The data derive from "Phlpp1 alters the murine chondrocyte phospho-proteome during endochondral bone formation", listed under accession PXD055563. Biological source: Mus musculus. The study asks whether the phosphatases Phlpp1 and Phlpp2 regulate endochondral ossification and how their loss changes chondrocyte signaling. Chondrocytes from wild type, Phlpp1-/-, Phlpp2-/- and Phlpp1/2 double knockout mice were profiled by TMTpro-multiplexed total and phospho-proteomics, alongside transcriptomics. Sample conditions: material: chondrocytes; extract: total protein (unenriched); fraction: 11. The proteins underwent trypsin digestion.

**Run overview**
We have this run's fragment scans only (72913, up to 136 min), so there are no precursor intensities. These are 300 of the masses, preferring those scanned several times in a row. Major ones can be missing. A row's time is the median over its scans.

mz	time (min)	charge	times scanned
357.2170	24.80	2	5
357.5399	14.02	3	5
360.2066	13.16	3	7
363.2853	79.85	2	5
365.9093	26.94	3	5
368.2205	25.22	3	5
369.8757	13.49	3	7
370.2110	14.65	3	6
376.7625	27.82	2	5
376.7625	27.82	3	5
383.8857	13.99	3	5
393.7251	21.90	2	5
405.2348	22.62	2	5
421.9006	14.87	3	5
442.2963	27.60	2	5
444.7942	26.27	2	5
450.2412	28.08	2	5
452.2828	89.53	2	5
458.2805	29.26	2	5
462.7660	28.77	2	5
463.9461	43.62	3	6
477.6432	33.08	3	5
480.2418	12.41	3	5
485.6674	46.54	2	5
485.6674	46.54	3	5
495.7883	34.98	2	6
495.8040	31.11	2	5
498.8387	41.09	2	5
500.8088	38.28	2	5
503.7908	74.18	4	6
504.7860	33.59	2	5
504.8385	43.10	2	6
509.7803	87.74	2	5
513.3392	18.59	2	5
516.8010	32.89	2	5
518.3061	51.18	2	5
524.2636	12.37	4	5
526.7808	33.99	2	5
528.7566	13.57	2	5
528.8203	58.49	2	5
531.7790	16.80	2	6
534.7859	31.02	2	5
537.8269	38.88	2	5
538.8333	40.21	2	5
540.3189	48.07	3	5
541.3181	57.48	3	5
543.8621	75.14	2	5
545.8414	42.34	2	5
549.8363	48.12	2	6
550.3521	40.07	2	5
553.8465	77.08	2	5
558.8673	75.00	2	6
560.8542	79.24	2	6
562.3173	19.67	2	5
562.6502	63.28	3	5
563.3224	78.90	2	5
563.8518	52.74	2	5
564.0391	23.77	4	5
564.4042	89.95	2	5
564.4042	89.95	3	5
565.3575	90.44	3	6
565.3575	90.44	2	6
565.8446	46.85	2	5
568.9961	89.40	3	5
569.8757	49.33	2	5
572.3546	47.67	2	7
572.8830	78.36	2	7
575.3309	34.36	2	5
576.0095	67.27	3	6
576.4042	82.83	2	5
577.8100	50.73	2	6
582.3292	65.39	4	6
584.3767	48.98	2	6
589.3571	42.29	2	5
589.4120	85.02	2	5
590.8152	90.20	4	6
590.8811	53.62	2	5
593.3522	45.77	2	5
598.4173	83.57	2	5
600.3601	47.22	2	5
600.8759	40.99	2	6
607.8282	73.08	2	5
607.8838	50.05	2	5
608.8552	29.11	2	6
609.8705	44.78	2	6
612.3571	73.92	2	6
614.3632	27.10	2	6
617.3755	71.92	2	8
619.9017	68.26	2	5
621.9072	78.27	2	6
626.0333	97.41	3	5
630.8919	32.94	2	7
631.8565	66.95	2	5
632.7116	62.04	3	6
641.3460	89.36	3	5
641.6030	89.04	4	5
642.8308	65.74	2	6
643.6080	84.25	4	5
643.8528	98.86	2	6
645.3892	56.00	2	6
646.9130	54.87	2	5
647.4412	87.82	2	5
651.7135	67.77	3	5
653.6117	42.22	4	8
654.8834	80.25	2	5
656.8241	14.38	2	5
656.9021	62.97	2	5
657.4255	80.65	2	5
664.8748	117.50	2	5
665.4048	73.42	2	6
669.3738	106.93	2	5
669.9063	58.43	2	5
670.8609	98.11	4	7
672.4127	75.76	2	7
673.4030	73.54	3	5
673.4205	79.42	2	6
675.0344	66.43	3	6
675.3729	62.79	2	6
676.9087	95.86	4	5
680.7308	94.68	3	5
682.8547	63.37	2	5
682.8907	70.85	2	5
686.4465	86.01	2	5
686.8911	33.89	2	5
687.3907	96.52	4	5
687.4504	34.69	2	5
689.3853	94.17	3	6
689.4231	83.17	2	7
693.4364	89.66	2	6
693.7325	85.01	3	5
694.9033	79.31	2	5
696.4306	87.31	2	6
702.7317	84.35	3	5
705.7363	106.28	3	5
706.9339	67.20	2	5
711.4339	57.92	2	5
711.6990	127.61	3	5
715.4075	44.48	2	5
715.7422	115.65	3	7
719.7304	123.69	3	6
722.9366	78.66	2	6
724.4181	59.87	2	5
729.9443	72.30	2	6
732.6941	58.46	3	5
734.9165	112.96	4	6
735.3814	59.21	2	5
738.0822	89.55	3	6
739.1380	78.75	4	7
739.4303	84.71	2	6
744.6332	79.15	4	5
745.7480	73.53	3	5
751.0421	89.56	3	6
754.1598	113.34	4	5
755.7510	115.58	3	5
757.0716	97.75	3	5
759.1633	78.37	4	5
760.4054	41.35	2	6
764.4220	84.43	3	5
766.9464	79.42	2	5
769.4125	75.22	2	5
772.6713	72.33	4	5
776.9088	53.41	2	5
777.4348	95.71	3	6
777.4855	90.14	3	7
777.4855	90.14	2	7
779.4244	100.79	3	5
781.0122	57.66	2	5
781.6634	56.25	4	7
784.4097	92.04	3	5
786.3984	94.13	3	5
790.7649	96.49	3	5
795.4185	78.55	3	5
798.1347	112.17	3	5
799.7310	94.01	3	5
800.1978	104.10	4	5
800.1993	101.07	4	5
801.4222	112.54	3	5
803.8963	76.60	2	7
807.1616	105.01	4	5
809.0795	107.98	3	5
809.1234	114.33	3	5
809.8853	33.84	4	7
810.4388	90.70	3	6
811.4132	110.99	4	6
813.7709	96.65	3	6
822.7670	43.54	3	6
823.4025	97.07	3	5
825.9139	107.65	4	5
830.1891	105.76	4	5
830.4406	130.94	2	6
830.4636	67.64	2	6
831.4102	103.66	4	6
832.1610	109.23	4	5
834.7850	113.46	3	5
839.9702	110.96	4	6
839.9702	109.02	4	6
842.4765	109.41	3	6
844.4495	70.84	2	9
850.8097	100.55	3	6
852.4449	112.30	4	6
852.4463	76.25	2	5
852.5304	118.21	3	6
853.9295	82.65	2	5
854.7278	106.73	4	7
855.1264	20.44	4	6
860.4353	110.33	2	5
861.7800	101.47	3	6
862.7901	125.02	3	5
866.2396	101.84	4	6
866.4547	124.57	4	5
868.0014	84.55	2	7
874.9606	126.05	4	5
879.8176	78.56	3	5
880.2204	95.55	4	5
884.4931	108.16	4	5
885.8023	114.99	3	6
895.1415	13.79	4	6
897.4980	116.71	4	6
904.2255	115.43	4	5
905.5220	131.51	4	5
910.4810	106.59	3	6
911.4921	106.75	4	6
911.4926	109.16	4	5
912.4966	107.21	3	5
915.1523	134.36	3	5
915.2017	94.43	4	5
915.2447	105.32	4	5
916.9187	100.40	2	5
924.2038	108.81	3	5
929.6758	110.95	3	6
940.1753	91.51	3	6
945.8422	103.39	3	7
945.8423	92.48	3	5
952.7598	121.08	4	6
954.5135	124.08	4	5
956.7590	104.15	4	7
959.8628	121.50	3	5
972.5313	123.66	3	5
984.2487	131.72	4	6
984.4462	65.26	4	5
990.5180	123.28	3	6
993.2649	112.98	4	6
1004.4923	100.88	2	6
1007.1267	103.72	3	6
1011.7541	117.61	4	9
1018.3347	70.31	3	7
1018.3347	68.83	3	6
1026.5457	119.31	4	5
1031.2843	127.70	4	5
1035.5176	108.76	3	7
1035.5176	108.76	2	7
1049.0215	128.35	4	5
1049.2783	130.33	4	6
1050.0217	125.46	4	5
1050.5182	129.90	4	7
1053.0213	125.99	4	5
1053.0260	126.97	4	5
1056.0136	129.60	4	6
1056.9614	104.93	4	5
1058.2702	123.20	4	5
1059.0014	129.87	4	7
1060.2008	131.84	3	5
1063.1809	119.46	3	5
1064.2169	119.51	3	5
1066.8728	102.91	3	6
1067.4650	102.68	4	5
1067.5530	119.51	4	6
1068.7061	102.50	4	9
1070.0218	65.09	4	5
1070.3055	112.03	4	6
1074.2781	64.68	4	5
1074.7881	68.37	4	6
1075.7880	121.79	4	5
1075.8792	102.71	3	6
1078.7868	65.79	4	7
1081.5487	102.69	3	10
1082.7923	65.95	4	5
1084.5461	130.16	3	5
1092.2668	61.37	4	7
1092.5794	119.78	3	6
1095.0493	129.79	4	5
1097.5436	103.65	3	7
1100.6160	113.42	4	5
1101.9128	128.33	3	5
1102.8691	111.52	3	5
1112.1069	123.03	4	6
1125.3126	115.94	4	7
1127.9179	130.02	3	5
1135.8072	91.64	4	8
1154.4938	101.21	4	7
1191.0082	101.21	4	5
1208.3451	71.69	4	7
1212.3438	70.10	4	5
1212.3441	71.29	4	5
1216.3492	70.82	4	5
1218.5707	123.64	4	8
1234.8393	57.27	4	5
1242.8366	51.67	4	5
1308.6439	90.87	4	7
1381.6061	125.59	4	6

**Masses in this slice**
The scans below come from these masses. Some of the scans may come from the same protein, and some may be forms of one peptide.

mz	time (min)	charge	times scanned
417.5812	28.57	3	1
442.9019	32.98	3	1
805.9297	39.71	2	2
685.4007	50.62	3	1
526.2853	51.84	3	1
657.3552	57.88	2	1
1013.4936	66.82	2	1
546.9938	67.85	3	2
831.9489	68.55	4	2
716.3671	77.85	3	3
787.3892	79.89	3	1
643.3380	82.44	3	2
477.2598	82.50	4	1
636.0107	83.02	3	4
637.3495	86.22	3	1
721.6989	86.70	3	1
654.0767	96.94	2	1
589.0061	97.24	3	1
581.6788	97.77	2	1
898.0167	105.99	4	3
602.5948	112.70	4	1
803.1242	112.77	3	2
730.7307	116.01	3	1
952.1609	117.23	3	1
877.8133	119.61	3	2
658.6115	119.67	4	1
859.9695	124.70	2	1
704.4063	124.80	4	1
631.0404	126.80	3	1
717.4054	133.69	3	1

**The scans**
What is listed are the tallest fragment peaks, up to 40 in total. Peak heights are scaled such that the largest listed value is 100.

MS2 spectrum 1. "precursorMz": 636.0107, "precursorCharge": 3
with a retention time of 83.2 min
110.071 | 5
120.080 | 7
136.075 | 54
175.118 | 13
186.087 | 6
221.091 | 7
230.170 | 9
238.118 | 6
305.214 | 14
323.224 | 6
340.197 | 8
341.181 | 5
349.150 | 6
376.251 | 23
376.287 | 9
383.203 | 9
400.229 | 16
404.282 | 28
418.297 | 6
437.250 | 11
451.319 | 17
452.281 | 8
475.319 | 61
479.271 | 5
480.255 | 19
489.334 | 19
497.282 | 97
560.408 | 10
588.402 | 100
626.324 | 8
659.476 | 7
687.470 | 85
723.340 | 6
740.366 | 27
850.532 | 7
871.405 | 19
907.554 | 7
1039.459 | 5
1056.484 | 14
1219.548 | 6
Peptide matches:
1. (tmtpro)-VALVYGQMNEPPGAR (prob. 99%)
From: ATP synthase F(1) complex catalytic subunit beta, mitochondrial (Atp5f1b, P56480)
Fragment ions:
y1	175.118
y4	400.229
y5	497.282
y6	626.324
y7	740.366
y8	871.405
y10	1056.484
y11	1219.548
b1	404.282
b2	475.319
b3	588.402
b4	687.470
b5	850.532
b6	907.554
y4-NH3	383.203
y5-NH3	480.255
y7-NH3	723.340
y10-NH3	1039.459
a1	376.287
a3	560.408
a4	659.476
GQ internal	186.087
YG internal	221.091
YGQ internal	349.150
imm. Y	136.075
intact tag	305.214

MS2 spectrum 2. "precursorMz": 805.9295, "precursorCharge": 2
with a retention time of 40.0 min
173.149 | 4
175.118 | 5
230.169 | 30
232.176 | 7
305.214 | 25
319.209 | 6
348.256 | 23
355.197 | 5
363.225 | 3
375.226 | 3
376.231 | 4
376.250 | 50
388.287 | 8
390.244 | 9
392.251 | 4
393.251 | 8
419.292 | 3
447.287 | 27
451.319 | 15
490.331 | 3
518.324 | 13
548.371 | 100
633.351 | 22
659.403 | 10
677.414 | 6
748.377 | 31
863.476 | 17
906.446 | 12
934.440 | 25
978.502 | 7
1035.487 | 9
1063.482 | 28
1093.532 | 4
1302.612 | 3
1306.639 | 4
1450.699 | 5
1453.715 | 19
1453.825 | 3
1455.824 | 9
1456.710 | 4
Peptide matches:
1. (tmtpro)-AAADDGEEPK(tmtpro) (prob. 99%)
From: DNA repair nuclease/redox regulator APEX1 (Apex1, P28352)
Fragment ions:
y1	451.319
y2	548.371
y3	677.414
y5	863.476
y6	978.502
y7	1093.532
b1	376.250
b2	447.287
b3	518.324
b4	633.351
b5	748.377
b7	934.440
b8	1063.482
y3-H2O	659.403
a1	348.256
a2	419.292
a3	490.331
a7	906.446
a8	1035.487
intact tag	305.214

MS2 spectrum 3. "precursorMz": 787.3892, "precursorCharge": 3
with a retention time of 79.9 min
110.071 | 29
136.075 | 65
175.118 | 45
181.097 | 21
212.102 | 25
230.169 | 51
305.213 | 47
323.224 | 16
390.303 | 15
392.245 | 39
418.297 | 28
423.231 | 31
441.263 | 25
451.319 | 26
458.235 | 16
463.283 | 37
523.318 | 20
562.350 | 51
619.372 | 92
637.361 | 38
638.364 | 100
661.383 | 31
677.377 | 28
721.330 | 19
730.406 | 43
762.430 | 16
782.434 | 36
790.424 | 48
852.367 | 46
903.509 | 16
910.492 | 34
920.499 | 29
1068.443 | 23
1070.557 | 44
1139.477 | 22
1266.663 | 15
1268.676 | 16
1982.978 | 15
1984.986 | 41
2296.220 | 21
Peptide matches:
1. (tmtpro)-SAVGYQPTLATDMGTMQER (prob. 99%)
From: ATP synthase F(1) complex catalytic subunit beta, mitochondrial (Atp5f1b, P56480)
Fragment ions:
y1	175.118
y6	721.330
y7	852.367
y9	1068.443
y10	1139.477
b1	392.245
b2	463.283
b3	562.350
b4	619.372
b5	782.434
b6	910.492
imm. Y	136.075
intact tag	305.213

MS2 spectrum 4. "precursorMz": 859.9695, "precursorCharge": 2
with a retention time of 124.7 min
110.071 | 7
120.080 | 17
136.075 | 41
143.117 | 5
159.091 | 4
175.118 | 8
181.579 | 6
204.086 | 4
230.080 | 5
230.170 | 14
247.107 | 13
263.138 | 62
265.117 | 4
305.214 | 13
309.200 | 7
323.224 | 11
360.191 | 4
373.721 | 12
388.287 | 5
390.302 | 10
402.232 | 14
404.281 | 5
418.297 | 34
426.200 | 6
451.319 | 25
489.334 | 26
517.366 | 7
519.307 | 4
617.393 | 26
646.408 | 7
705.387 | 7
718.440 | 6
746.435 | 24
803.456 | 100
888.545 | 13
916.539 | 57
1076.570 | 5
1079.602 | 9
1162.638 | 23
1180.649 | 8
Peptide matches:
1. (tmtpro)-LAQEGIYTLYPF (prob. 99%)
From: RNA cytosine C(5)-methyltransferase NSUN2 (Nsun2, Q1HFZ0)
Fragment ions:
y2	263.138
y3	426.200
b1	418.297
b2	489.334
b3	617.393
b4	746.435
b5	803.456
b6	916.539
b7	1079.602
b8	1180.649
b8-H2O	1162.638
a1	390.302
a4	718.440
a6	888.545
YT-H2O internal	247.107
YT internal	265.117
imm. F	120.080
imm. Y	136.075
intact tag	305.214

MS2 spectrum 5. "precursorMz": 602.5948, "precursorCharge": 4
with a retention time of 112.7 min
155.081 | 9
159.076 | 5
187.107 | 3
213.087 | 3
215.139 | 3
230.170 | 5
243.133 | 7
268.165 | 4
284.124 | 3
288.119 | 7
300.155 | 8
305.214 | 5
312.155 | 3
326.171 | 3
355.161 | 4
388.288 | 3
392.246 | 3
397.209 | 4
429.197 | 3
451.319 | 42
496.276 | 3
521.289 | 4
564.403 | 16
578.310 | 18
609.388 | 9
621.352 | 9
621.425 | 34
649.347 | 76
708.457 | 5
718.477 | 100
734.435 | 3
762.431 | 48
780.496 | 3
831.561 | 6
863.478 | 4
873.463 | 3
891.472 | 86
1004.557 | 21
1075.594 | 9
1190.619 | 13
Peptide matches:
1. (tmtpro)-SEGALELADVSAELPGLK(tmtpro) (prob. 99%)
From: RNA cytosine C(5)-methyltransferase NSUN2 (Nsun2, Q1HFZ0)
Fragment ions:
y1	451.319
y2	564.403
y3	621.425
y4	718.477
y5	831.561
b1	392.246
b2	521.289
b3	578.310
b4	649.347
b5	762.431
b6	891.472
b7	1004.557
b8	1075.594
b9	1190.619
b6-H2O	873.463
a4	621.352
a5	734.435
a6	863.478
PG internal	155.081
SA internal	159.076
VS internal	187.107
LE-CO internal	215.139
LE internal	243.133
LPG internal	268.165
SAE internal	288.119
LAD internal	300.155
ELPG internal	397.209
ELAD internal	429.197
intact tag	305.214

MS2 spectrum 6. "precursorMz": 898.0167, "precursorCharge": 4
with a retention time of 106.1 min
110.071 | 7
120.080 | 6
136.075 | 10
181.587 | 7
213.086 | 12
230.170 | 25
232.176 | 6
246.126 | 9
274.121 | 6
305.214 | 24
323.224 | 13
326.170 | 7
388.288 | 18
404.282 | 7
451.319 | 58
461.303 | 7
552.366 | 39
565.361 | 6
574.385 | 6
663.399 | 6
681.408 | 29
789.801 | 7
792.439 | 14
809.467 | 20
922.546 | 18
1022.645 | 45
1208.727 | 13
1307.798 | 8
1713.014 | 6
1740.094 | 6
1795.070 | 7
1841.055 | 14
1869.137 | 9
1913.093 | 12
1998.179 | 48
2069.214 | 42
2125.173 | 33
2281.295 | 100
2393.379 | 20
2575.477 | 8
Peptide matches:
1. (tmtpro)-K(tmtpro)GLDWVK(tmtpro)EEAPDILC(cam)LQETK(tmtpro) (prob. 99%)
From: DNA repair nuclease/redox regulator APEX1 (Apex1, P28352)
Fragment ions:
y1	451.319
y2	552.366
y3	681.408
y4	809.467
y5	922.546
b4	1022.645
b5	1208.727
b6	1307.798
b7	1740.094
b8	1869.137
b9	1998.179
b10	2069.214
b12	2281.295
y3-H2O	663.399
y4-NH3	792.439
PD internal	213.086
LC(cam)-CO internal	246.126
LC(cam) internal	274.121
PDI internal	326.170
intact tag	305.214

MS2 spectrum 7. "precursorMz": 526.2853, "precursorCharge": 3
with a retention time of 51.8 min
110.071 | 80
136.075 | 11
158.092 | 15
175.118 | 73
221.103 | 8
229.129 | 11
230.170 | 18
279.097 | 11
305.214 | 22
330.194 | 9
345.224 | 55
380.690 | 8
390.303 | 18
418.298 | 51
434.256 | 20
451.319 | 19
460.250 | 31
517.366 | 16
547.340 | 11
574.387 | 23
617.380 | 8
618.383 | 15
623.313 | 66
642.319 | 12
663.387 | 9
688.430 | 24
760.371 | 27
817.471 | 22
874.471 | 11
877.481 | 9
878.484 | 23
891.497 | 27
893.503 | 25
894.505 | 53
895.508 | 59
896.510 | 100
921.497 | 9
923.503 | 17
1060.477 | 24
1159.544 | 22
Peptide matches:
1. (tmtpro)-IVGNEHYDVAR (prob. 99%)
From: ATP synthase F(1) complex catalytic subunit beta, mitochondrial (Atp5f1b, P56480)
Fragment ions:
y1	175.118
y3	345.224
y4	460.250
y5	623.313
y6	760.371
y6 2+	380.690
y9	1060.477
y10	1159.544
b1	418.298
b2	517.366
b3	574.387
b4	688.430
b5	817.471
y1-NH3	158.092
y2-NH3	229.129
a1	390.303
YD internal	279.097
imm. H	110.071
imm. Y	136.075
intact tag	305.214

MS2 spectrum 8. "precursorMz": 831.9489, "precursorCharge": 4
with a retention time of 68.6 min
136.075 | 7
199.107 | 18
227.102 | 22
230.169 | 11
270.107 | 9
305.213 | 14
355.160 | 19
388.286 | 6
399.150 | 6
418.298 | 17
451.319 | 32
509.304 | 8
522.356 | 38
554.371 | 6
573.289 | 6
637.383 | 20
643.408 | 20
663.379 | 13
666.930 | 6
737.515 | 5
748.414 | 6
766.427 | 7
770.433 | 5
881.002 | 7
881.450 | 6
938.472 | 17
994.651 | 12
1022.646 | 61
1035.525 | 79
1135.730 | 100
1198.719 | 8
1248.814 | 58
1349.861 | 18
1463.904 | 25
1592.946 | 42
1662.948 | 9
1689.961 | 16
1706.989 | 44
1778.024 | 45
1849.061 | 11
Peptide matches:
1. (tmtpro)-K(tmtpro)EGVILTNENAASPEQPGDEDAK(tmtpro) (prob. 99%)
From: RNA cytosine C(5)-methyltransferase NSUN2 (Nsun2, Q1HFZ0)
Fragment ions:
y1	451.319
y2	522.356
y3	637.383
y4	766.427
y5	881.450
y6	938.472
y7	1035.525
b1	737.515
b4	1022.646
b5	1135.730
b6	1248.814
b7	1349.861
b8	1463.904
b9	1592.946
b10	1706.989
b11	1778.024
b12	1849.061
y4-H2O	748.414
y8-H2O 2+	573.289
b10-NH3	1689.961
b11-NH3 2+	881.002
a4	994.651
PE-CO internal	199.107
PE internal	227.102
PGD internal	270.107
PEQ internal	355.160
PGDE internal	399.150
intact tag	305.213

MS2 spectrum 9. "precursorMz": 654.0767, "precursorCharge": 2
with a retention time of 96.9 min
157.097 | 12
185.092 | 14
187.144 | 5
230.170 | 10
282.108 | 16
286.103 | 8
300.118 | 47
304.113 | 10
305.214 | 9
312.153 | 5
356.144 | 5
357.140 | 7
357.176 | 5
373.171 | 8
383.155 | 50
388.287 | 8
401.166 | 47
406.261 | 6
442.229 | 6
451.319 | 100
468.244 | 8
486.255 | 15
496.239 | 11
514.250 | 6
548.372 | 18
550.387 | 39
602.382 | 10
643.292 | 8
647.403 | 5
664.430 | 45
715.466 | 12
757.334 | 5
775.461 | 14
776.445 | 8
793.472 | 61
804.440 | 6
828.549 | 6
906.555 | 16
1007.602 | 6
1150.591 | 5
Peptide matches: unassigned

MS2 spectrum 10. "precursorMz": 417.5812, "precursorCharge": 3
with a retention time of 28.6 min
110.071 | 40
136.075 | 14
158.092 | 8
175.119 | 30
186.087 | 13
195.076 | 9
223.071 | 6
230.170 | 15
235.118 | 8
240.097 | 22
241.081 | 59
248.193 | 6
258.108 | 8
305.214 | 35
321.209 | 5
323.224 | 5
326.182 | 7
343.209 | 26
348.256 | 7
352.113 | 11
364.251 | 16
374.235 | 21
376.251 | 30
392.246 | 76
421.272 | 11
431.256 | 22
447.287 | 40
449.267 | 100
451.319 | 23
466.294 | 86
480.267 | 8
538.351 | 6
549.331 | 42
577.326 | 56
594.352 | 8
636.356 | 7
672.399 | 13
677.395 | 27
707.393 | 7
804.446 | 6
Peptide matches:
1. (tmtpro)-AAPAGVHPAR (prob. 99%)
From: ATP synthase F(1) complex catalytic subunit beta, mitochondrial (Atp5f1b, P56480)
Fragment ions:
y1	175.119
y3	343.209
y4	480.267
y6	636.356
y7	707.393
y8	804.446
b1	376.251
b2	447.287
b5	672.399
y1-NH3	158.092
y3-NH3	326.182
a1	348.256
imm. H	110.071
intact tag	305.214

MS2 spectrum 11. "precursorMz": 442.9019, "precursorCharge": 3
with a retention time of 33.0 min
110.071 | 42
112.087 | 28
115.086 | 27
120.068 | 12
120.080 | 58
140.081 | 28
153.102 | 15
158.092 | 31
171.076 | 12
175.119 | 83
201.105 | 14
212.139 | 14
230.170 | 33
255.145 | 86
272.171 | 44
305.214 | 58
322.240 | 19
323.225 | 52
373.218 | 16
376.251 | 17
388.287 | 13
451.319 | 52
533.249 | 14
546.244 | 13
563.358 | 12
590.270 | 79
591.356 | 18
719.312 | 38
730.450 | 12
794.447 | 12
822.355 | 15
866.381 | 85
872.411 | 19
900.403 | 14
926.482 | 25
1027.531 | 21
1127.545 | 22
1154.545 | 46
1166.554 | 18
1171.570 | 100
Peptide matches:
1. (tmtpro)-RFEGC(cam)TPR (prob. 99%)
From: 2-oxoglutarate and iron-dependent oxygenase domain-containing protein 3 (Ogfod3, Q9D136)
Fragment ions:
y1	175.119
y2	272.171
y3	373.218
y4	533.249
y5	590.270
y6	719.312
y7	866.381
b4	794.447
y1-NH3	158.092
y2-NH3	255.145
b2-NH3	591.356
imm. R-NH3	112.087
imm. F	120.080
intact tag	305.214

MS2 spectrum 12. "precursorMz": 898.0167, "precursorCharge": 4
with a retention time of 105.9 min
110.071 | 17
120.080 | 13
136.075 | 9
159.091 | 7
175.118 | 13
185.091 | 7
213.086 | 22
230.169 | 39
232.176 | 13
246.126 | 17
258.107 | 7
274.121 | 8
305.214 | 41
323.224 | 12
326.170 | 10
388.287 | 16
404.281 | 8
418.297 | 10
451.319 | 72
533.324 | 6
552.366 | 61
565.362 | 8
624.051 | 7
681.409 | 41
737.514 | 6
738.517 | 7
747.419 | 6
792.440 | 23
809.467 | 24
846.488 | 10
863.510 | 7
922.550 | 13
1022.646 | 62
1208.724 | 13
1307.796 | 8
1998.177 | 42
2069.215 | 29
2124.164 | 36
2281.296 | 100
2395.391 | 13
The same precursor as scan 6 and at about the same time. Recurring here: that scan's b9, b10, b12, y1, y2, y3, y4 and y5.
Peptide matches:
1. (tmtpro)-K(tmtpro)GLDWVK(tmtpro)EEAPDILC(cam)LQETK(tmtpro) (prob. 99%)
From: DNA repair nuclease/redox regulator APEX1 (Apex1, P28352)
Fragment ions:
y1	451.319
y2	552.366
y3	681.409
y4	809.467
y5	922.550
b1	737.514
b4	1022.646
b5	1208.724
b6	1307.796
b9	1998.177
b10	2069.215
b12	2281.296
y4-NH3	792.440
PD-CO internal	185.091
PD internal	213.086
LC(cam)-CO internal	246.126
QE internal	258.107
LC(cam) internal	274.121
PDI internal	326.170
imm. W	159.091
intact tag	305.214

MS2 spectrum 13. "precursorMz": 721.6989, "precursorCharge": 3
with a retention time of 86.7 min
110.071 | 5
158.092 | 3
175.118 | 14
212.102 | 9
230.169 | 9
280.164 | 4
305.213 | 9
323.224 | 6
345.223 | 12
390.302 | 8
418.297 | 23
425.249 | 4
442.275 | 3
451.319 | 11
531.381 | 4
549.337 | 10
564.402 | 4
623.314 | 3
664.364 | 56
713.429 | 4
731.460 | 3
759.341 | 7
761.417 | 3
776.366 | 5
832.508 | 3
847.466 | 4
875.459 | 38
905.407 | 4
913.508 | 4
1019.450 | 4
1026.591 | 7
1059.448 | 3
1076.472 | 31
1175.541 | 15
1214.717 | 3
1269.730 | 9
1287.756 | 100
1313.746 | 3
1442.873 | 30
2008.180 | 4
Relative to scan 7, the neutral mass is about 586.24 Da heavier. Recurring here: that scan's b1, y1, y3 and y5.
Peptide matches:
1. (tmtpro)-IMDPNIVGNEH(ox)YDVAR (prob. 90%)
From: ATP synthase F(1) complex catalytic subunit beta, mitochondrial (Atp5f1b, P56480)
Fragment ions:
y1	175.118
y3	345.223
y5	623.314
y6	776.366
y7	905.407
y8	1019.450
y9	1076.472
y10	1175.541
b1	418.297
b2	549.337
b3	664.364
b4	761.417
b5	875.459
y1-NH3	158.092
y6-NH3	759.341
y9-NH3	1059.448
a1	390.302
a5	847.466
PN internal	212.102
imm. H	110.071
intact tag	305.213

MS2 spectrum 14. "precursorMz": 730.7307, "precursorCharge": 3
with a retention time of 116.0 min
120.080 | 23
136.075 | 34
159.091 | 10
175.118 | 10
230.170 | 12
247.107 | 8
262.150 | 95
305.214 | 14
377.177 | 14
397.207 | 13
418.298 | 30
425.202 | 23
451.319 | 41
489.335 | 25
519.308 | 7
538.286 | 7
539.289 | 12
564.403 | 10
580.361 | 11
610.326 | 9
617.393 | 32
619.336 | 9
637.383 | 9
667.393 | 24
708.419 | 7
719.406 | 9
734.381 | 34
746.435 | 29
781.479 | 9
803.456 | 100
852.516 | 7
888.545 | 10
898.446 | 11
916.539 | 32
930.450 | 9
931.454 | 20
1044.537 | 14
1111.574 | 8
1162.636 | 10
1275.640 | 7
Against scan 4, this peptide measures about 471.25 Da heavier. Recurring here: scan 4's b1, b2, b3, b4, b5 and b6. Moved by the same mass: that scan's y2 to 734.381 (y6 here).
Peptide matches:
1. (tmtpro)-LAQEGIYTLYPFIN(deam)SR (prob. 99%)
From: RNA cytosine C(5)-methyltransferase NSUN2 (Nsun2, Q1HFZ0)
Fragment ions:
y1	175.118
y2	262.150
y3	377.177
y6	734.381
y9	1111.574
b1	418.298
b2	489.335
b3	617.393
b4	746.435
b5	803.456
b6	916.539
b8-H2O	1162.636
a6	888.545
imm. F	120.080
imm. Y	136.075
intact tag	305.214

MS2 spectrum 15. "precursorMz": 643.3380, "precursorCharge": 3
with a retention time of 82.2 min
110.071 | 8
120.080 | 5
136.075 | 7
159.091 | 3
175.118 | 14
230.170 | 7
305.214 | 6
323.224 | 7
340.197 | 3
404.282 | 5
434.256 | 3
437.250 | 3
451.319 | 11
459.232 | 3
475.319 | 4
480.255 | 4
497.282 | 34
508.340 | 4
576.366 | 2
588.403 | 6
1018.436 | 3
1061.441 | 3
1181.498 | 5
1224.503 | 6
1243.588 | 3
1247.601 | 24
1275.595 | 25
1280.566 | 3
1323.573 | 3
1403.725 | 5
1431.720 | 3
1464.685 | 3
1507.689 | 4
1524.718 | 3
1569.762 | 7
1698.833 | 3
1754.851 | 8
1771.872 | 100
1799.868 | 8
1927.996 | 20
Peptide matches:
1. (tmtpro)-VALVYGQMNEPPGAR, carrying a sodium ion in place of a proton (+21.982 Da) at an undetermined site (prob. 40%)
From: ATP synthase F(1) complex catalytic subunit beta, mitochondrial (Atp5f1b, P56480), if the peptide is right
Fragment ions:
y1	175.118
y5	497.282
y14	1524.718
b1	404.282
b2	475.319
b3	588.403
b10	1431.720
y5-NH3	480.255
y10-NH3	1061.441
y11-NH3	1224.503
y12-NH3	1323.573
y14-NH3	1507.689
a10	1403.725
p	1927.996
imm. Y	136.075
intact tag	305.214

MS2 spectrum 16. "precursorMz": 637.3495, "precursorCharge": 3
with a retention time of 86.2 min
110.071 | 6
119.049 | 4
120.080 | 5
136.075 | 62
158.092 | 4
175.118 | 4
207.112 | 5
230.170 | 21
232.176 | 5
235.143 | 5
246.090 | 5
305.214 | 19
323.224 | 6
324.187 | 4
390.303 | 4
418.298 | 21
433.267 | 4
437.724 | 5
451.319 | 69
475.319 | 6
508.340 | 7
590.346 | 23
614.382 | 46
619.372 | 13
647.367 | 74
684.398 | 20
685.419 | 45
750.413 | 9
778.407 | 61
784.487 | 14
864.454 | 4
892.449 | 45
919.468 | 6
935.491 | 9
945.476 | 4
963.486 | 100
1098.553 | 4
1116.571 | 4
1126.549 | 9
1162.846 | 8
Peptide matches:
1. (tmtpro)-IGDGMNAYVAYK(tmtpro) (prob. 99%)
From: Sorting nexin-1 (Snx1, Q9WV80)
Fragment ions:
y1	451.319
y2	614.382
y3	685.419
y4	784.487
b1	418.298
b2	475.319
b3	590.346
b4	647.367
b5	778.407
b6	892.449
b7	963.486
b8	1126.549
b7-H2O	945.476
a1	390.303
a4	619.372
a5	750.413
a6	864.454
a7	935.491
a8	1098.553
MN internal	246.090
imm. Y	136.075
intact tag	305.214

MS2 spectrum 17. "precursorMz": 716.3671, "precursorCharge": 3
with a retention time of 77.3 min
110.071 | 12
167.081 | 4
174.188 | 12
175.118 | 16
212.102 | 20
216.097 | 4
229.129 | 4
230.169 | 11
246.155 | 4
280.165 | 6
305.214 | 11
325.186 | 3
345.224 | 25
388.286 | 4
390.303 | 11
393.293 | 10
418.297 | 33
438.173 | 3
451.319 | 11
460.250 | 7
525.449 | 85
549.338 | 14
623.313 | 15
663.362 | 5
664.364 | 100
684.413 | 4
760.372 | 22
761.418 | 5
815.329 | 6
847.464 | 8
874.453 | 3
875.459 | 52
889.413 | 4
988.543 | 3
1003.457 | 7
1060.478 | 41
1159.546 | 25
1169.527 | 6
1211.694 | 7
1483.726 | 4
Relative to scan 13, this peptide measures about 16.00 Da lighter. Recurring here: scan 13's b1, b2, b3, b4, b5, y1, y3 and y5. Moved by the same mass: scan 13's y6 to 760.372, y7 to 889.413, y8 to 1003.457, y9 to 1060.478, y10 to 1159.546.
Peptide matches:
1. (tmtpro)-IMDPNIVGNEHYDVAR (prob. 99%)
From: ATP synthase F(1) complex catalytic subunit beta, mitochondrial (Atp5f1b, P56480)
Fragment ions:
y1	175.118
y2	246.155
y3	345.224
y4	460.250
y5	623.313
y6	760.372
y7	889.413
y8	1003.457
y9	1060.478
y10	1159.546
y13	1483.726
b1	418.297
b2	549.338
b3	664.364
b4	761.418
b5	875.459
b6	988.543
y2-NH3	229.129
a1	390.303
a5	847.464
PN internal	212.102
PNI internal	325.186
GNEH internal	438.173
imm. H	110.071
intact tag	305.214

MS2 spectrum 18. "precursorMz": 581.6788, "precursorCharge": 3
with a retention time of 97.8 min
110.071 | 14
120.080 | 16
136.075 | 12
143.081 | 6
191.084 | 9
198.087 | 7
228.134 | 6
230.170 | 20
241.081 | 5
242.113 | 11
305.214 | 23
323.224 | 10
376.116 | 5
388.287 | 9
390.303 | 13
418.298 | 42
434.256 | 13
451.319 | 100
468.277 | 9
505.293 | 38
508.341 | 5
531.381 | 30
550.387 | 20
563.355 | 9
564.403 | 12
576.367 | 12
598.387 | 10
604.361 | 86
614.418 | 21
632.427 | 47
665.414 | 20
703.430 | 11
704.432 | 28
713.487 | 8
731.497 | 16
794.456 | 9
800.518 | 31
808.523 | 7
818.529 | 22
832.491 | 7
Peptide matches:
1. (tmtpro)-IITVSMEDVK(tmtpro) (prob. 99%)
From: RNA cytosine C(5)-methyltransferase NSUN2 (Nsun2, Q1HFZ0)
Fragment ions:
y1	451.319
y2	550.387
y3	665.414
y4	794.456
b1	418.298
b2	531.381
b3	632.427
b4	731.497
b5	818.529
b3-H2O	614.418
b4-H2O	713.487
b5-H2O	800.518
a1	390.303
MED internal	376.116
intact tag	305.214

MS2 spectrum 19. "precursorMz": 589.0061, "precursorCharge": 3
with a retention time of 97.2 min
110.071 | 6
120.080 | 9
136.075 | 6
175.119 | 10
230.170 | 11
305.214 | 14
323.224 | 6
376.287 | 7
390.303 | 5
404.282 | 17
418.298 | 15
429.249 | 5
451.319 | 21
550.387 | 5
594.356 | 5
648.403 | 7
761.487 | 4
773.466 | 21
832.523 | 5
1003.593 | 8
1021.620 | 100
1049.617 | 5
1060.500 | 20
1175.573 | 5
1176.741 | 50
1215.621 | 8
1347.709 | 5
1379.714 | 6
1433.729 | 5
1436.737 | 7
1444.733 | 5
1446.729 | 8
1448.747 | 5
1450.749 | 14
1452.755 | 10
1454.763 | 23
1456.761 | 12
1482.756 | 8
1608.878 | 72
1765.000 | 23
Peptide matches:
1. (tmtpro)-IITVSMEDVK(tmtpro) and a sodium ion in place of a proton (+21.982 Da), position not fixed by the fragments (prob. 40%)
From: RNA cytosine C(5)-methyltransferase NSUN2 (Nsun2, Q1HFZ0), if the peptide is right
Fragment ions:
y1	451.319
y2	550.387
y9	1347.709
b1	418.298
b8	1215.621
a1	390.303
p	1765.000
intact tag	305.214

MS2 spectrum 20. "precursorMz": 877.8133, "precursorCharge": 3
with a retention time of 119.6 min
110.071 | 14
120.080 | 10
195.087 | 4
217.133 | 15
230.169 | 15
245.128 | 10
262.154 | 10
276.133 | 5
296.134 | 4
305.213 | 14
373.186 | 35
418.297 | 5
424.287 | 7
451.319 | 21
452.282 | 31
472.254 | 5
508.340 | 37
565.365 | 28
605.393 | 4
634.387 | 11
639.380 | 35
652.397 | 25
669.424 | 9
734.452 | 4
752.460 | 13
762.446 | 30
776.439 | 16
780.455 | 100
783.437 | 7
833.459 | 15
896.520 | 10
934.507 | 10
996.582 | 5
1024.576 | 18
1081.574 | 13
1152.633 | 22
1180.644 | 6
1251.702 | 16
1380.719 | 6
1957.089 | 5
Peptide matches:
1. (tmtpro)-FLSQPFQVAEVFTGHMGK(tmtpro) (prob. 99%)
From: ATP synthase F(1) complex catalytic subunit beta, mitochondrial (Atp5f1b, P56480)
Fragment ions:
y1	451.319
y2	508.340
y3	639.380
y4	776.439
y5	833.459
y6	934.507
y7	1081.574
y8	1180.644
y10	1380.719
b1	452.282
b2	565.365
b3	652.397
b4	780.455
b6	1024.576
b7	1152.633
b8	1251.702
b3-H2O	634.387
b4-H2O	762.446
a1	424.287
a4	752.460
a6	996.582
GH internal	195.087
PF-CO internal	217.133
PF internal	245.128
FQ internal	276.133
TGH internal	296.134
QPF internal	373.186
PFQV internal	472.254
imm. H	110.071
imm. F	120.080
intact tag	305.213

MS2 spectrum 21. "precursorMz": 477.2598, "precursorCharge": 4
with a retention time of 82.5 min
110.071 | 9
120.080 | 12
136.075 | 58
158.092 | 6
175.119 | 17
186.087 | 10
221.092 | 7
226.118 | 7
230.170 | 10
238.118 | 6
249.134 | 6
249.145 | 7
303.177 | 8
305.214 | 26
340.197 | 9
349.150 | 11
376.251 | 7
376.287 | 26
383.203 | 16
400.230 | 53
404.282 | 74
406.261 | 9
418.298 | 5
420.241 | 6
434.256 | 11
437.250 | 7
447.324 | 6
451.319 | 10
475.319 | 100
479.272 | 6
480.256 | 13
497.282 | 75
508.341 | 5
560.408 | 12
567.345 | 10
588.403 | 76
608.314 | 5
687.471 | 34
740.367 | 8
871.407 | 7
The same neutral mass as scan 1, in a different charge state. Shared peaks include scan 1's b2, b3, b4, y1, y4, y5, y7 and y8.
Peptide matches:
1. (tmtpro)-VALVYGQMNEPPGAR (prob. 99%)
From: ATP synthase F(1) complex catalytic subunit beta, mitochondrial (Atp5f1b, P56480)
Fragment ions:
y1	175.119
y3	303.177
y4	400.230
y5	497.282
y5 2+	249.145
y7	740.367
y8	871.407
b1	404.282
b2	475.319
b3	588.403
b4	687.471
y1-NH3	158.092
y4-NH3	383.203
y5-NH3	480.256
y6-H2O	608.314
a1	376.287
a2	447.324
a3	560.408
GQ internal	186.087
YG internal	221.092
PGA internal	226.118
YGQ internal	349.150
imm. Y	136.075
intact tag	305.214

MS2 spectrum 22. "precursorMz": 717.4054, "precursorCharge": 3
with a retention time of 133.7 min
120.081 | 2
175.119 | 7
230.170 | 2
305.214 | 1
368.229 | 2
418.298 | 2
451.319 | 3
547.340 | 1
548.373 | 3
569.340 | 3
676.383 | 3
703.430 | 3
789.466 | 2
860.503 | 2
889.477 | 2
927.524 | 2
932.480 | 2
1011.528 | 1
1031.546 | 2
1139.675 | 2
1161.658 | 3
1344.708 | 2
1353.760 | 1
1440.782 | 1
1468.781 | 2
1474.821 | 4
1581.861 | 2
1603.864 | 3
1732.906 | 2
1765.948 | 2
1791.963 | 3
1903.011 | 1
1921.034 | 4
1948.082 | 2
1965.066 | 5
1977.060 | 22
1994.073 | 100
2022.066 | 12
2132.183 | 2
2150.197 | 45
Peptide matches:
1. (tmtpro)-LEEIAELVASSLPSPLR + a sodium ion in place of a proton (+21.982 Da) (site open) (prob. 90%)
From: Serine/threonine-protein phosphatase 4 regulatory subunit 3A (Ppp4r3a, Q6P2K6)
Fragment ions:
y1	175.119
y5	569.340
y9	927.524
y11	1139.675
y14	1474.821
y15	1603.864
y16	1732.906
b1	418.298
b2	547.340
b3	676.383
b4	789.466
b5	860.503
b6	1011.528
b11	1468.781
b12	1581.861
b14	1765.948
y3-NH3	368.229
y13-NH3	1344.708
a11	1440.782
p	2150.197
intact tag	305.214

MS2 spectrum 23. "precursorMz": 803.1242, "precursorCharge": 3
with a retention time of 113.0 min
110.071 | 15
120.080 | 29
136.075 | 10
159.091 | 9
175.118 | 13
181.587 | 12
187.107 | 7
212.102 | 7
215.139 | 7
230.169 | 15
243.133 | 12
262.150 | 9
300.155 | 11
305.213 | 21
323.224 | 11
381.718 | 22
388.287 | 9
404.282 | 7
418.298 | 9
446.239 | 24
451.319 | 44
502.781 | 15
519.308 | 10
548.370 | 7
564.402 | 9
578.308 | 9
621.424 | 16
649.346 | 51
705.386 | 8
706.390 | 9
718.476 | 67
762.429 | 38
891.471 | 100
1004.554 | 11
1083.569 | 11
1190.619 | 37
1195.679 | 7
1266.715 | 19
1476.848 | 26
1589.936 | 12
Same neutral mass as scan 5, at another charge and at about the same time. Recurring here: scan 5's b5, b6, b7, b9, y1, y2, y3 and y4.
Peptide matches:
1. (tmtpro)-SEGALELADVSAELPGLK(tmtpro) (prob. 99%)
From: RNA cytosine C(5)-methyltransferase NSUN2 (Nsun2, Q1HFZ0)
Fragment ions:
y1	451.319
y2	564.402
y3	621.424
y4	718.476
b3	578.308
b4	649.346
b5	762.429
b6	891.471
b7	1004.554
b9	1190.619
VS internal	187.107
LE-CO internal	215.139
LE internal	243.133
LAD internal	300.155
intact tag	305.213

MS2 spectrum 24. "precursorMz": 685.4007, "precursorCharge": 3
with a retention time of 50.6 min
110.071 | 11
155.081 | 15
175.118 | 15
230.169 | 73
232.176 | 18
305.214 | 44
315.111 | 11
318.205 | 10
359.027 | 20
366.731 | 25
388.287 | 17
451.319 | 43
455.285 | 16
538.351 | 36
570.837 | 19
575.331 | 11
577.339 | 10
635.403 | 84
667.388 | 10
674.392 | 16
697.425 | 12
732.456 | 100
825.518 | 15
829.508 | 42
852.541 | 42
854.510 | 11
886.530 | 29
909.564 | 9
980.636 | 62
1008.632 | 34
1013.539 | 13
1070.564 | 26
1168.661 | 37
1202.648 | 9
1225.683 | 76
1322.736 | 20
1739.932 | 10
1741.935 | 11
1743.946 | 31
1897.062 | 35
Peptide matches:
1. (tmtpro)-K(tmtpro)DGVC(cam)GPPPSK(tmtpro) (prob. 99%)
From: RNA cytosine C(5)-methyltransferase NSUN2 (Nsun2, Q1HFZ0)
Fragment ions:
y1	451.319
y2	538.351
y3	635.403
y3 2+	318.205
y4	732.456
y4 2+	366.731
y5	829.508
y6	886.530
y9	1202.648
b2	852.541
b3	909.564
b3 2+	455.285
b4	1008.632
b5	1168.661
b6	1225.683
b7	1322.736
a4	980.636
GP internal	155.081
C(cam)GP internal	315.111
intact tag	305.214

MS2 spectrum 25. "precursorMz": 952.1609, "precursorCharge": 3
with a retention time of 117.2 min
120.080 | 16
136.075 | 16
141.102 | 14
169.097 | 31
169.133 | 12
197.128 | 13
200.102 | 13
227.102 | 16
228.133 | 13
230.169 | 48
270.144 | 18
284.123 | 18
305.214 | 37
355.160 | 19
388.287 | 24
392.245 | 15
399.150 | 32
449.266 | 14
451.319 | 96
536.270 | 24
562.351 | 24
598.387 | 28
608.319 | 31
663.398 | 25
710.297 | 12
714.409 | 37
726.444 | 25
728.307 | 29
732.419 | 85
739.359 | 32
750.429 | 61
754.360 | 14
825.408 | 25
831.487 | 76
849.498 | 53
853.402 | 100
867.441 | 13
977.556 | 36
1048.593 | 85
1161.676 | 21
Peptide matches:
1. (tmtpro)-GSITSVQAIYVPADDLTDPAPATTF (prob. 90%)
From: ATP synthase F(1) complex catalytic subunit beta, mitochondrial (Atp5f1b, P56480)
Fragment ions:
y5	536.270
b2	449.266
b3	562.351
b4	663.398
b5	750.429
b6	849.498
b7	977.556
b8	1048.593
b9	1161.676
b5-H2O	732.419
b6-H2O	831.487
PA-CO internal	141.102
PA internal	169.097
VP-CO internal	169.133
VP internal	197.128
QA internal	200.102
VQ internal	228.133
PAT internal	270.144
PAD internal	284.123
PADD internal	399.150
imm. F	120.080
imm. Y	136.075
intact tag	305.214

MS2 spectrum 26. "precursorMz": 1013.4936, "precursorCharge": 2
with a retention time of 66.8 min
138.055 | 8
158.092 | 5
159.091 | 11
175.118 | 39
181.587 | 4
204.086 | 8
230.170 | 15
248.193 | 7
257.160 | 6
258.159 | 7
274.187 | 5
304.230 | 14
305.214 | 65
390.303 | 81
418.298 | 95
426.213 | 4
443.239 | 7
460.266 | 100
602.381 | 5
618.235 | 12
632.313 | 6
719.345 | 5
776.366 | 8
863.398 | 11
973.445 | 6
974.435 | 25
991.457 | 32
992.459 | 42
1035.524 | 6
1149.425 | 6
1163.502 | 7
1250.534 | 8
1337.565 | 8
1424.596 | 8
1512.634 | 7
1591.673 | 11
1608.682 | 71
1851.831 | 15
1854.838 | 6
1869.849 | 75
Peptide matches:
1. (tmtpro)-LPSSSSGDQSGSGDWVR (prob. 99%)
From: Beta-sarcoglycan (Sgcb, P82349)
Fragment ions:
y1	175.118
y2	274.187
y3	460.266
y5	632.313
y6	719.345
y7	776.366
y8	863.398
y9	991.457
y11	1163.502
y12	1250.534
y13	1337.565
y14	1424.596
y16	1608.682
b1	418.298
b3	602.381
b8	1035.524
y1-NH3	158.092
y2-NH3	257.160
y3-NH3	443.239
y9-H2O	973.445
y9-NH3	974.435
a1	390.303
imm. W	159.091
intact tag	305.214

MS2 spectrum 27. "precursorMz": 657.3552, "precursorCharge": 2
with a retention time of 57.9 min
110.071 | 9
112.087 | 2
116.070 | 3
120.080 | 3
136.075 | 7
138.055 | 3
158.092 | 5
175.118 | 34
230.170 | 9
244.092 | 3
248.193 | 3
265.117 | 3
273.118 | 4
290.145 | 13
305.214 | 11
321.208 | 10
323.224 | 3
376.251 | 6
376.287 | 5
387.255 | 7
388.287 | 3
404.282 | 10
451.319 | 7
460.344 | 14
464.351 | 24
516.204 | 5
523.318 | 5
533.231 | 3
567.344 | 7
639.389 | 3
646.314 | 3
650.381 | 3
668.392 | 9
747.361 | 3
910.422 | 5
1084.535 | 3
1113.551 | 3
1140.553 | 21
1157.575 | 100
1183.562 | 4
Peptide matches:
1. (tmtpro)-VYTLNEDR (prob. 99%)
From: Serine/threonine-protein phosphatase 4 regulatory subunit 3A (Ppp4r3a, Q6P2K6) (or a close relative)
Fragment ions:
y1	175.118
y2	290.145
y4	533.231
y5	646.314
y6	747.361
y7	910.422
b1	404.282
b2	567.344
b3	668.392
y1-NH3	158.092
y2-NH3	273.118
y4-NH3	516.204
b3-H2O	650.381
a1	376.287
imm. R-NH3	112.087
imm. Y	136.075
intact tag	305.214

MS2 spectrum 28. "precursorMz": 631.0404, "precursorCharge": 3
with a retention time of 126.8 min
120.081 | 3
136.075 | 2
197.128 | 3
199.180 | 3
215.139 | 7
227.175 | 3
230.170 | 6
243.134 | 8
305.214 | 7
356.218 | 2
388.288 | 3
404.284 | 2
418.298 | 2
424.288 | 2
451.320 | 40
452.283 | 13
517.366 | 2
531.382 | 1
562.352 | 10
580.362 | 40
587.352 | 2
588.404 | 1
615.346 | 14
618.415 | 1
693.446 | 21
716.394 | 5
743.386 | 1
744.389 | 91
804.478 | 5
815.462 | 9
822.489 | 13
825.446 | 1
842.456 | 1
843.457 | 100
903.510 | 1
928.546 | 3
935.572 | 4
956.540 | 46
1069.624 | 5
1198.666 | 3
Peptide matches:
1. (tmtpro)-FYEVLLELEK(tmtpro) (prob. 99%)
From: 3-keto-steroid reductase/17-beta-hydroxysteroid dehydrogenase 7 (Hsd17b7, O88736)
Fragment ions:
y1	451.320
y2	580.362
y3	693.446
y4	822.489
y5	935.572
b1	452.283
b2	615.346
b3	744.389
b4	843.457
b5	956.540
b6	1069.624
b7	1198.666
y2-H2O	562.352
y4-H2O	804.478
b4-H2O	825.446
a1	424.288
a2	587.352
a3	716.394
a4	815.462
a5	928.546
LL-CO internal	199.180
LE-CO internal	215.139
LL internal	227.175
LE internal	243.134
LLE internal	356.218
imm. F	120.081
imm. Y	136.075
intact tag	305.214

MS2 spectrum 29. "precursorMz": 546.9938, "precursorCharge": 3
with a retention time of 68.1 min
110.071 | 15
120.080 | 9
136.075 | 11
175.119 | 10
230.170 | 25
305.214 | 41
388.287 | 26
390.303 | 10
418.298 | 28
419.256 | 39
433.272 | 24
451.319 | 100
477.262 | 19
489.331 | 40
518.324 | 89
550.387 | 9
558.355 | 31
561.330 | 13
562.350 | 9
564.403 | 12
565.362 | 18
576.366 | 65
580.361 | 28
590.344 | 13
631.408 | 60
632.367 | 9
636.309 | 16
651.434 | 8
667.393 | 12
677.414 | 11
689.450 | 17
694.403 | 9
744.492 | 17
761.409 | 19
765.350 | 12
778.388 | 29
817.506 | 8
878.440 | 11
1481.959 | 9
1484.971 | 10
Peptide matches:
1. (tmtpro)-NVLLNNSEK(tmtpro) (prob. 99%)
From: RNA cytosine C(5)-methyltransferase NSUN2 (Nsun2, Q1HFZ0)
Fragment ions:
y1	451.319
y2	580.361
y3	667.393
y7 2+	561.330
b1	419.256
b2	518.324
b3	631.408
b4	744.492
y2-H2O	562.350
intact tag	305.214

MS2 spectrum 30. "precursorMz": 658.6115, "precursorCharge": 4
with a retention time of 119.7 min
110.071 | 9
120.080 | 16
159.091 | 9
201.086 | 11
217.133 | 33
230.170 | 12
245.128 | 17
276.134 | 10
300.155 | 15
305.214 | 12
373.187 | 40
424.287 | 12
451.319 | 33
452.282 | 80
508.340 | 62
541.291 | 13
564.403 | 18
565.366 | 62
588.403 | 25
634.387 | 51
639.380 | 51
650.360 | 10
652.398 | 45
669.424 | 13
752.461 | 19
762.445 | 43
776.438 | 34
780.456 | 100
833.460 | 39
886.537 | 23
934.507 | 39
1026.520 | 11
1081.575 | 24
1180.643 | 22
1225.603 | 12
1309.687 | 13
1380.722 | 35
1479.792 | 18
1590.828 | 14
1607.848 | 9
Same neutral mass as scan 20, at another charge and at about the same time. The peaks in common include scan 20's y2, y3, y4, y5, y6, y7, y8 and y10.
Peptide matches:
1. (tmtpro)-FLSQPFQVAEVFTGHMGK(tmtpro) (prob. 99%)
From: ATP synthase F(1) complex catalytic subunit beta, mitochondrial (Atp5f1b, P56480)
Fragment ions:
y1	451.319
y2	508.340
y3	639.380
y4	776.438
y5	833.460
y6	934.507
y7	1081.575
y7 2+	541.291
y8	1180.643
y9	1309.687
y10	1380.722
y11	1479.792
y12	1607.848
b1	452.282
b2	565.366
b3	652.398
b4	780.456
y12-NH3	1590.828
b3-H2O	634.387
b4-H2O	762.445
a1	424.287
a4	752.461
AE internal	201.086
PF-CO internal	217.133
PF internal	245.128
FQ internal	276.134
VAE internal	300.155
QPF internal	373.187
imm. H	110.071
imm. F	120.080
intact tag	305.214

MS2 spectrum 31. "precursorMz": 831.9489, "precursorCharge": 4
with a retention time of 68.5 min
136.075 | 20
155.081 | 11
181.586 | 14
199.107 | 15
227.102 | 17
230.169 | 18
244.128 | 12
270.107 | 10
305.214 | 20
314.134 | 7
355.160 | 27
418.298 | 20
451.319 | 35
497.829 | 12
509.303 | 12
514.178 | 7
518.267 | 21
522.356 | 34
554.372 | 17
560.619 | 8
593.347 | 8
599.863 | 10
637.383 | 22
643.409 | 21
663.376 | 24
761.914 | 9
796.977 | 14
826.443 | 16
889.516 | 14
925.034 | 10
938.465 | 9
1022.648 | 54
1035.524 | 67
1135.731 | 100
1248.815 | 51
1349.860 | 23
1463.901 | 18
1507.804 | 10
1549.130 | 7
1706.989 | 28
The same precursor as scan 8 and at about the same time. Recurring here: scan 8's b7, b8, b10, y1, y2, y3, y6 and y7.
Peptide matches:
1. (tmtpro)-K(tmtpro)EGVILTNENAASPEQPGDEDAK(tmtpro) (prob. 99%)
From: RNA cytosine C(5)-methyltransferase NSUN2 (Nsun2, Q1HFZ0)
Fragment ions:
y1	451.319
y2	522.356
y3	637.383
y6	938.465
y7	1035.524
y7 2+	518.267
b4	1022.648
b5	1135.731
b6	1248.815
b7	1349.860
b8	1463.901
b9 2+	796.977
b10	1706.989
b11 2+	889.516
b12 2+	925.034
PG internal	155.081
PE-CO internal	199.107
PE internal	227.102
PGD internal	270.107
SPE internal	314.134
PEQ internal	355.160
PGDED internal	514.178
intact tag	305.214

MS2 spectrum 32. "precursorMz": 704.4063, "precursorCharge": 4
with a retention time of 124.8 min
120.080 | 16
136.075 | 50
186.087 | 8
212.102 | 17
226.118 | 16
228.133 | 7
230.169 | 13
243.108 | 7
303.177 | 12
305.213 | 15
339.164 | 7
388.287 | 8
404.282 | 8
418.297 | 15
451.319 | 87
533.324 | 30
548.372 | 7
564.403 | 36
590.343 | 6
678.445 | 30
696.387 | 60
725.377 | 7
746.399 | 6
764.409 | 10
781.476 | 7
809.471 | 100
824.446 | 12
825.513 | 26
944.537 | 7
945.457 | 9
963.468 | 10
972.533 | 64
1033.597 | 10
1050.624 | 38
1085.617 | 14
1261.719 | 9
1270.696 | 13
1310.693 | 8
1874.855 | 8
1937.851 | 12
Peptide matches:
1. (tmtpro)-LDYLYLNAGILPNPQFNLK(tmtpro) (prob. 99%)
From: 3-keto-steroid reductase/17-beta-hydroxysteroid dehydrogenase 7 (Hsd17b7, O88736)
Fragment ions:
y1	451.319
y2	564.403
y3	678.445
y4	825.513
y6	1050.624
y8	1261.719
b1	418.297
b2	533.324
b3	696.387
b4	809.471
b5	972.533
b6	1085.617
b8	1270.696
y6-NH3	1033.597
b9-NH3	1310.693
a4	781.476
a5	944.537
NA internal	186.087
PN internal	212.102
PQ internal	226.118
LN internal	228.133
NAG internal	243.108
imm. F	120.080
imm. Y	136.075
intact tag	305.213

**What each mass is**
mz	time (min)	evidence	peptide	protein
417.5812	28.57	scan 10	(tmtpro)-AAPAGVHPAR	Atp5f1b
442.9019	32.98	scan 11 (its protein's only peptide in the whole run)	(tmtpro)-RFEGC(cam)TPR	Ogfod3 (rests on one peptide)
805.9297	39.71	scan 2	(tmtpro)-AAADDGEEPK(tmtpro)	Apex1
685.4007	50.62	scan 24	(tmtpro)-K(tmtpro)DGVC(cam)GPPPSK(tmtpro)	Nsun2
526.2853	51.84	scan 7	(tmtpro)-IVGNEHYDVAR	Atp5f1b
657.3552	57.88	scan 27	(tmtpro)-VYTLNEDR	Ppp4r3a (or a close relative)
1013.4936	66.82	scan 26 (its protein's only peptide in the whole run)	(tmtpro)-LPSSSSGDQSGSGDWVR	Sgcb (rests on one peptide)
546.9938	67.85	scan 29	(tmtpro)-NVLLNNSEK(tmtpro)	Nsun2
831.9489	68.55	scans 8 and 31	(tmtpro)-K(tmtpro)EGVILTNENAASPEQPGDEDAK(tmtpro)	Nsun2
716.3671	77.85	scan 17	(tmtpro)-IMDPNIVGNEHYDVAR	Atp5f1b
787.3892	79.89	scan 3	(tmtpro)-SAVGYQPTLATDMGTMQER	Atp5f1b
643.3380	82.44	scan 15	(tmtpro)-VALVYGQMNEPPGAR + a sodium ion in place of a proton (+21.982 Da) (site open) (only a guess)	Atp5f1b, if the peptide is right
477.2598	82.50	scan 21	(tmtpro)-VALVYGQMNEPPGAR	Atp5f1b
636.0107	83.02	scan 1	(tmtpro)-VALVYGQMNEPPGAR	Atp5f1b
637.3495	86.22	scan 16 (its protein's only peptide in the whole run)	(tmtpro)-IGDGMNAYVAYK(tmtpro)	Snx1 (rests on one peptide)
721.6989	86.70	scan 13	(tmtpro)-IMDPNIVGNEH(ox)YDVAR	Atp5f1b
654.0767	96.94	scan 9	unlabelled	-
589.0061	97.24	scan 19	(tmtpro)-IITVSMEDVK(tmtpro) with a sodium ion in place of a proton (+21.982 Da) (unlocalised) (only a guess)	Nsun2, if the peptide is right
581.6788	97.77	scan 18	(tmtpro)-IITVSMEDVK(tmtpro)	Nsun2
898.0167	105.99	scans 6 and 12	(tmtpro)-K(tmtpro)GLDWVK(tmtpro)EEAPDILC(cam)LQETK(tmtpro)	Apex1
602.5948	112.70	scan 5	(tmtpro)-SEGALELADVSAELPGLK(tmtpro)	Nsun2
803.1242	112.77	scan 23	(tmtpro)-SEGALELADVSAELPGLK(tmtpro)	Nsun2
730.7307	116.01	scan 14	(tmtpro)-LAQEGIYTLYPFIN(deam)SR	Nsun2
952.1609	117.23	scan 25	(tmtpro)-GSITSVQAIYVPADDLTDPAPATTF	Atp5f1b
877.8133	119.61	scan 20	(tmtpro)-FLSQPFQVAEVFTGHMGK(tmtpro)	Atp5f1b
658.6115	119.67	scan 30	(tmtpro)-FLSQPFQVAEVFTGHMGK(tmtpro)	Atp5f1b
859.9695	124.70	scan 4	(tmtpro)-LAQEGIYTLYPF	Nsun2
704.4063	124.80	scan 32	(tmtpro)-LDYLYLNAGILPNPQFNLK(tmtpro)	Hsd17b7
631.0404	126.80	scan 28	(tmtpro)-FYEVLLELEK(tmtpro)	Hsd17b7
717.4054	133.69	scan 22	(tmtpro)-LEEIAELVASSLPSPLR plus a sodium ion in place of a proton (+21.982 Da), site not determined	Ppp4r3a

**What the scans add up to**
- Scans 1, 3, 7, 10, 13, 17, 20, 21, 25 and 30: 7 peptides of ATP synthase F(1) complex catalytic subunit beta, mitochondrial (Atp5f1b, P56480). These scans cover residues 35-44, 265-279, 327-345, 352-376, 407-422 and 463-480 of its 529 residues. Scan 15 may belong here too.
- Scans 2, 6 and 12: 2 peptides of DNA repair nuclease/redox regulator APEX1 (Apex1, P28352). These scans cover residues 8-17 and 78-97 of its 317 residues.
- Scans 4, 5, 8, 14, 18, 23, 24, 29 and 31: 7 peptides of RNA cytosine C(5)-methyltransferase NSUN2 (Nsun2, Q1HFZ0). These scans cover residues 339-356, 497-507, 568-576, 602-627 and 711-733 of its 757 residues. Scan 19 may belong here too.
- Scans 22 and 27: 2 peptides of Serine/threonine-protein phosphatase 4 regulatory subunit 3A (Ppp4r3a, Q6P2K6). These scans cover residues 10-17 and 140-156 of its 820 residues. 1 of the peptides could also come from a close relative.
- Scans 28 and 32: 2 peptides of 3-keto-steroid reductase/17-beta-hydroxysteroid dehydrogenase 7 (Hsd17b7, O88736). These scans cover residues 84-102 and 312-321 of its 334 residues.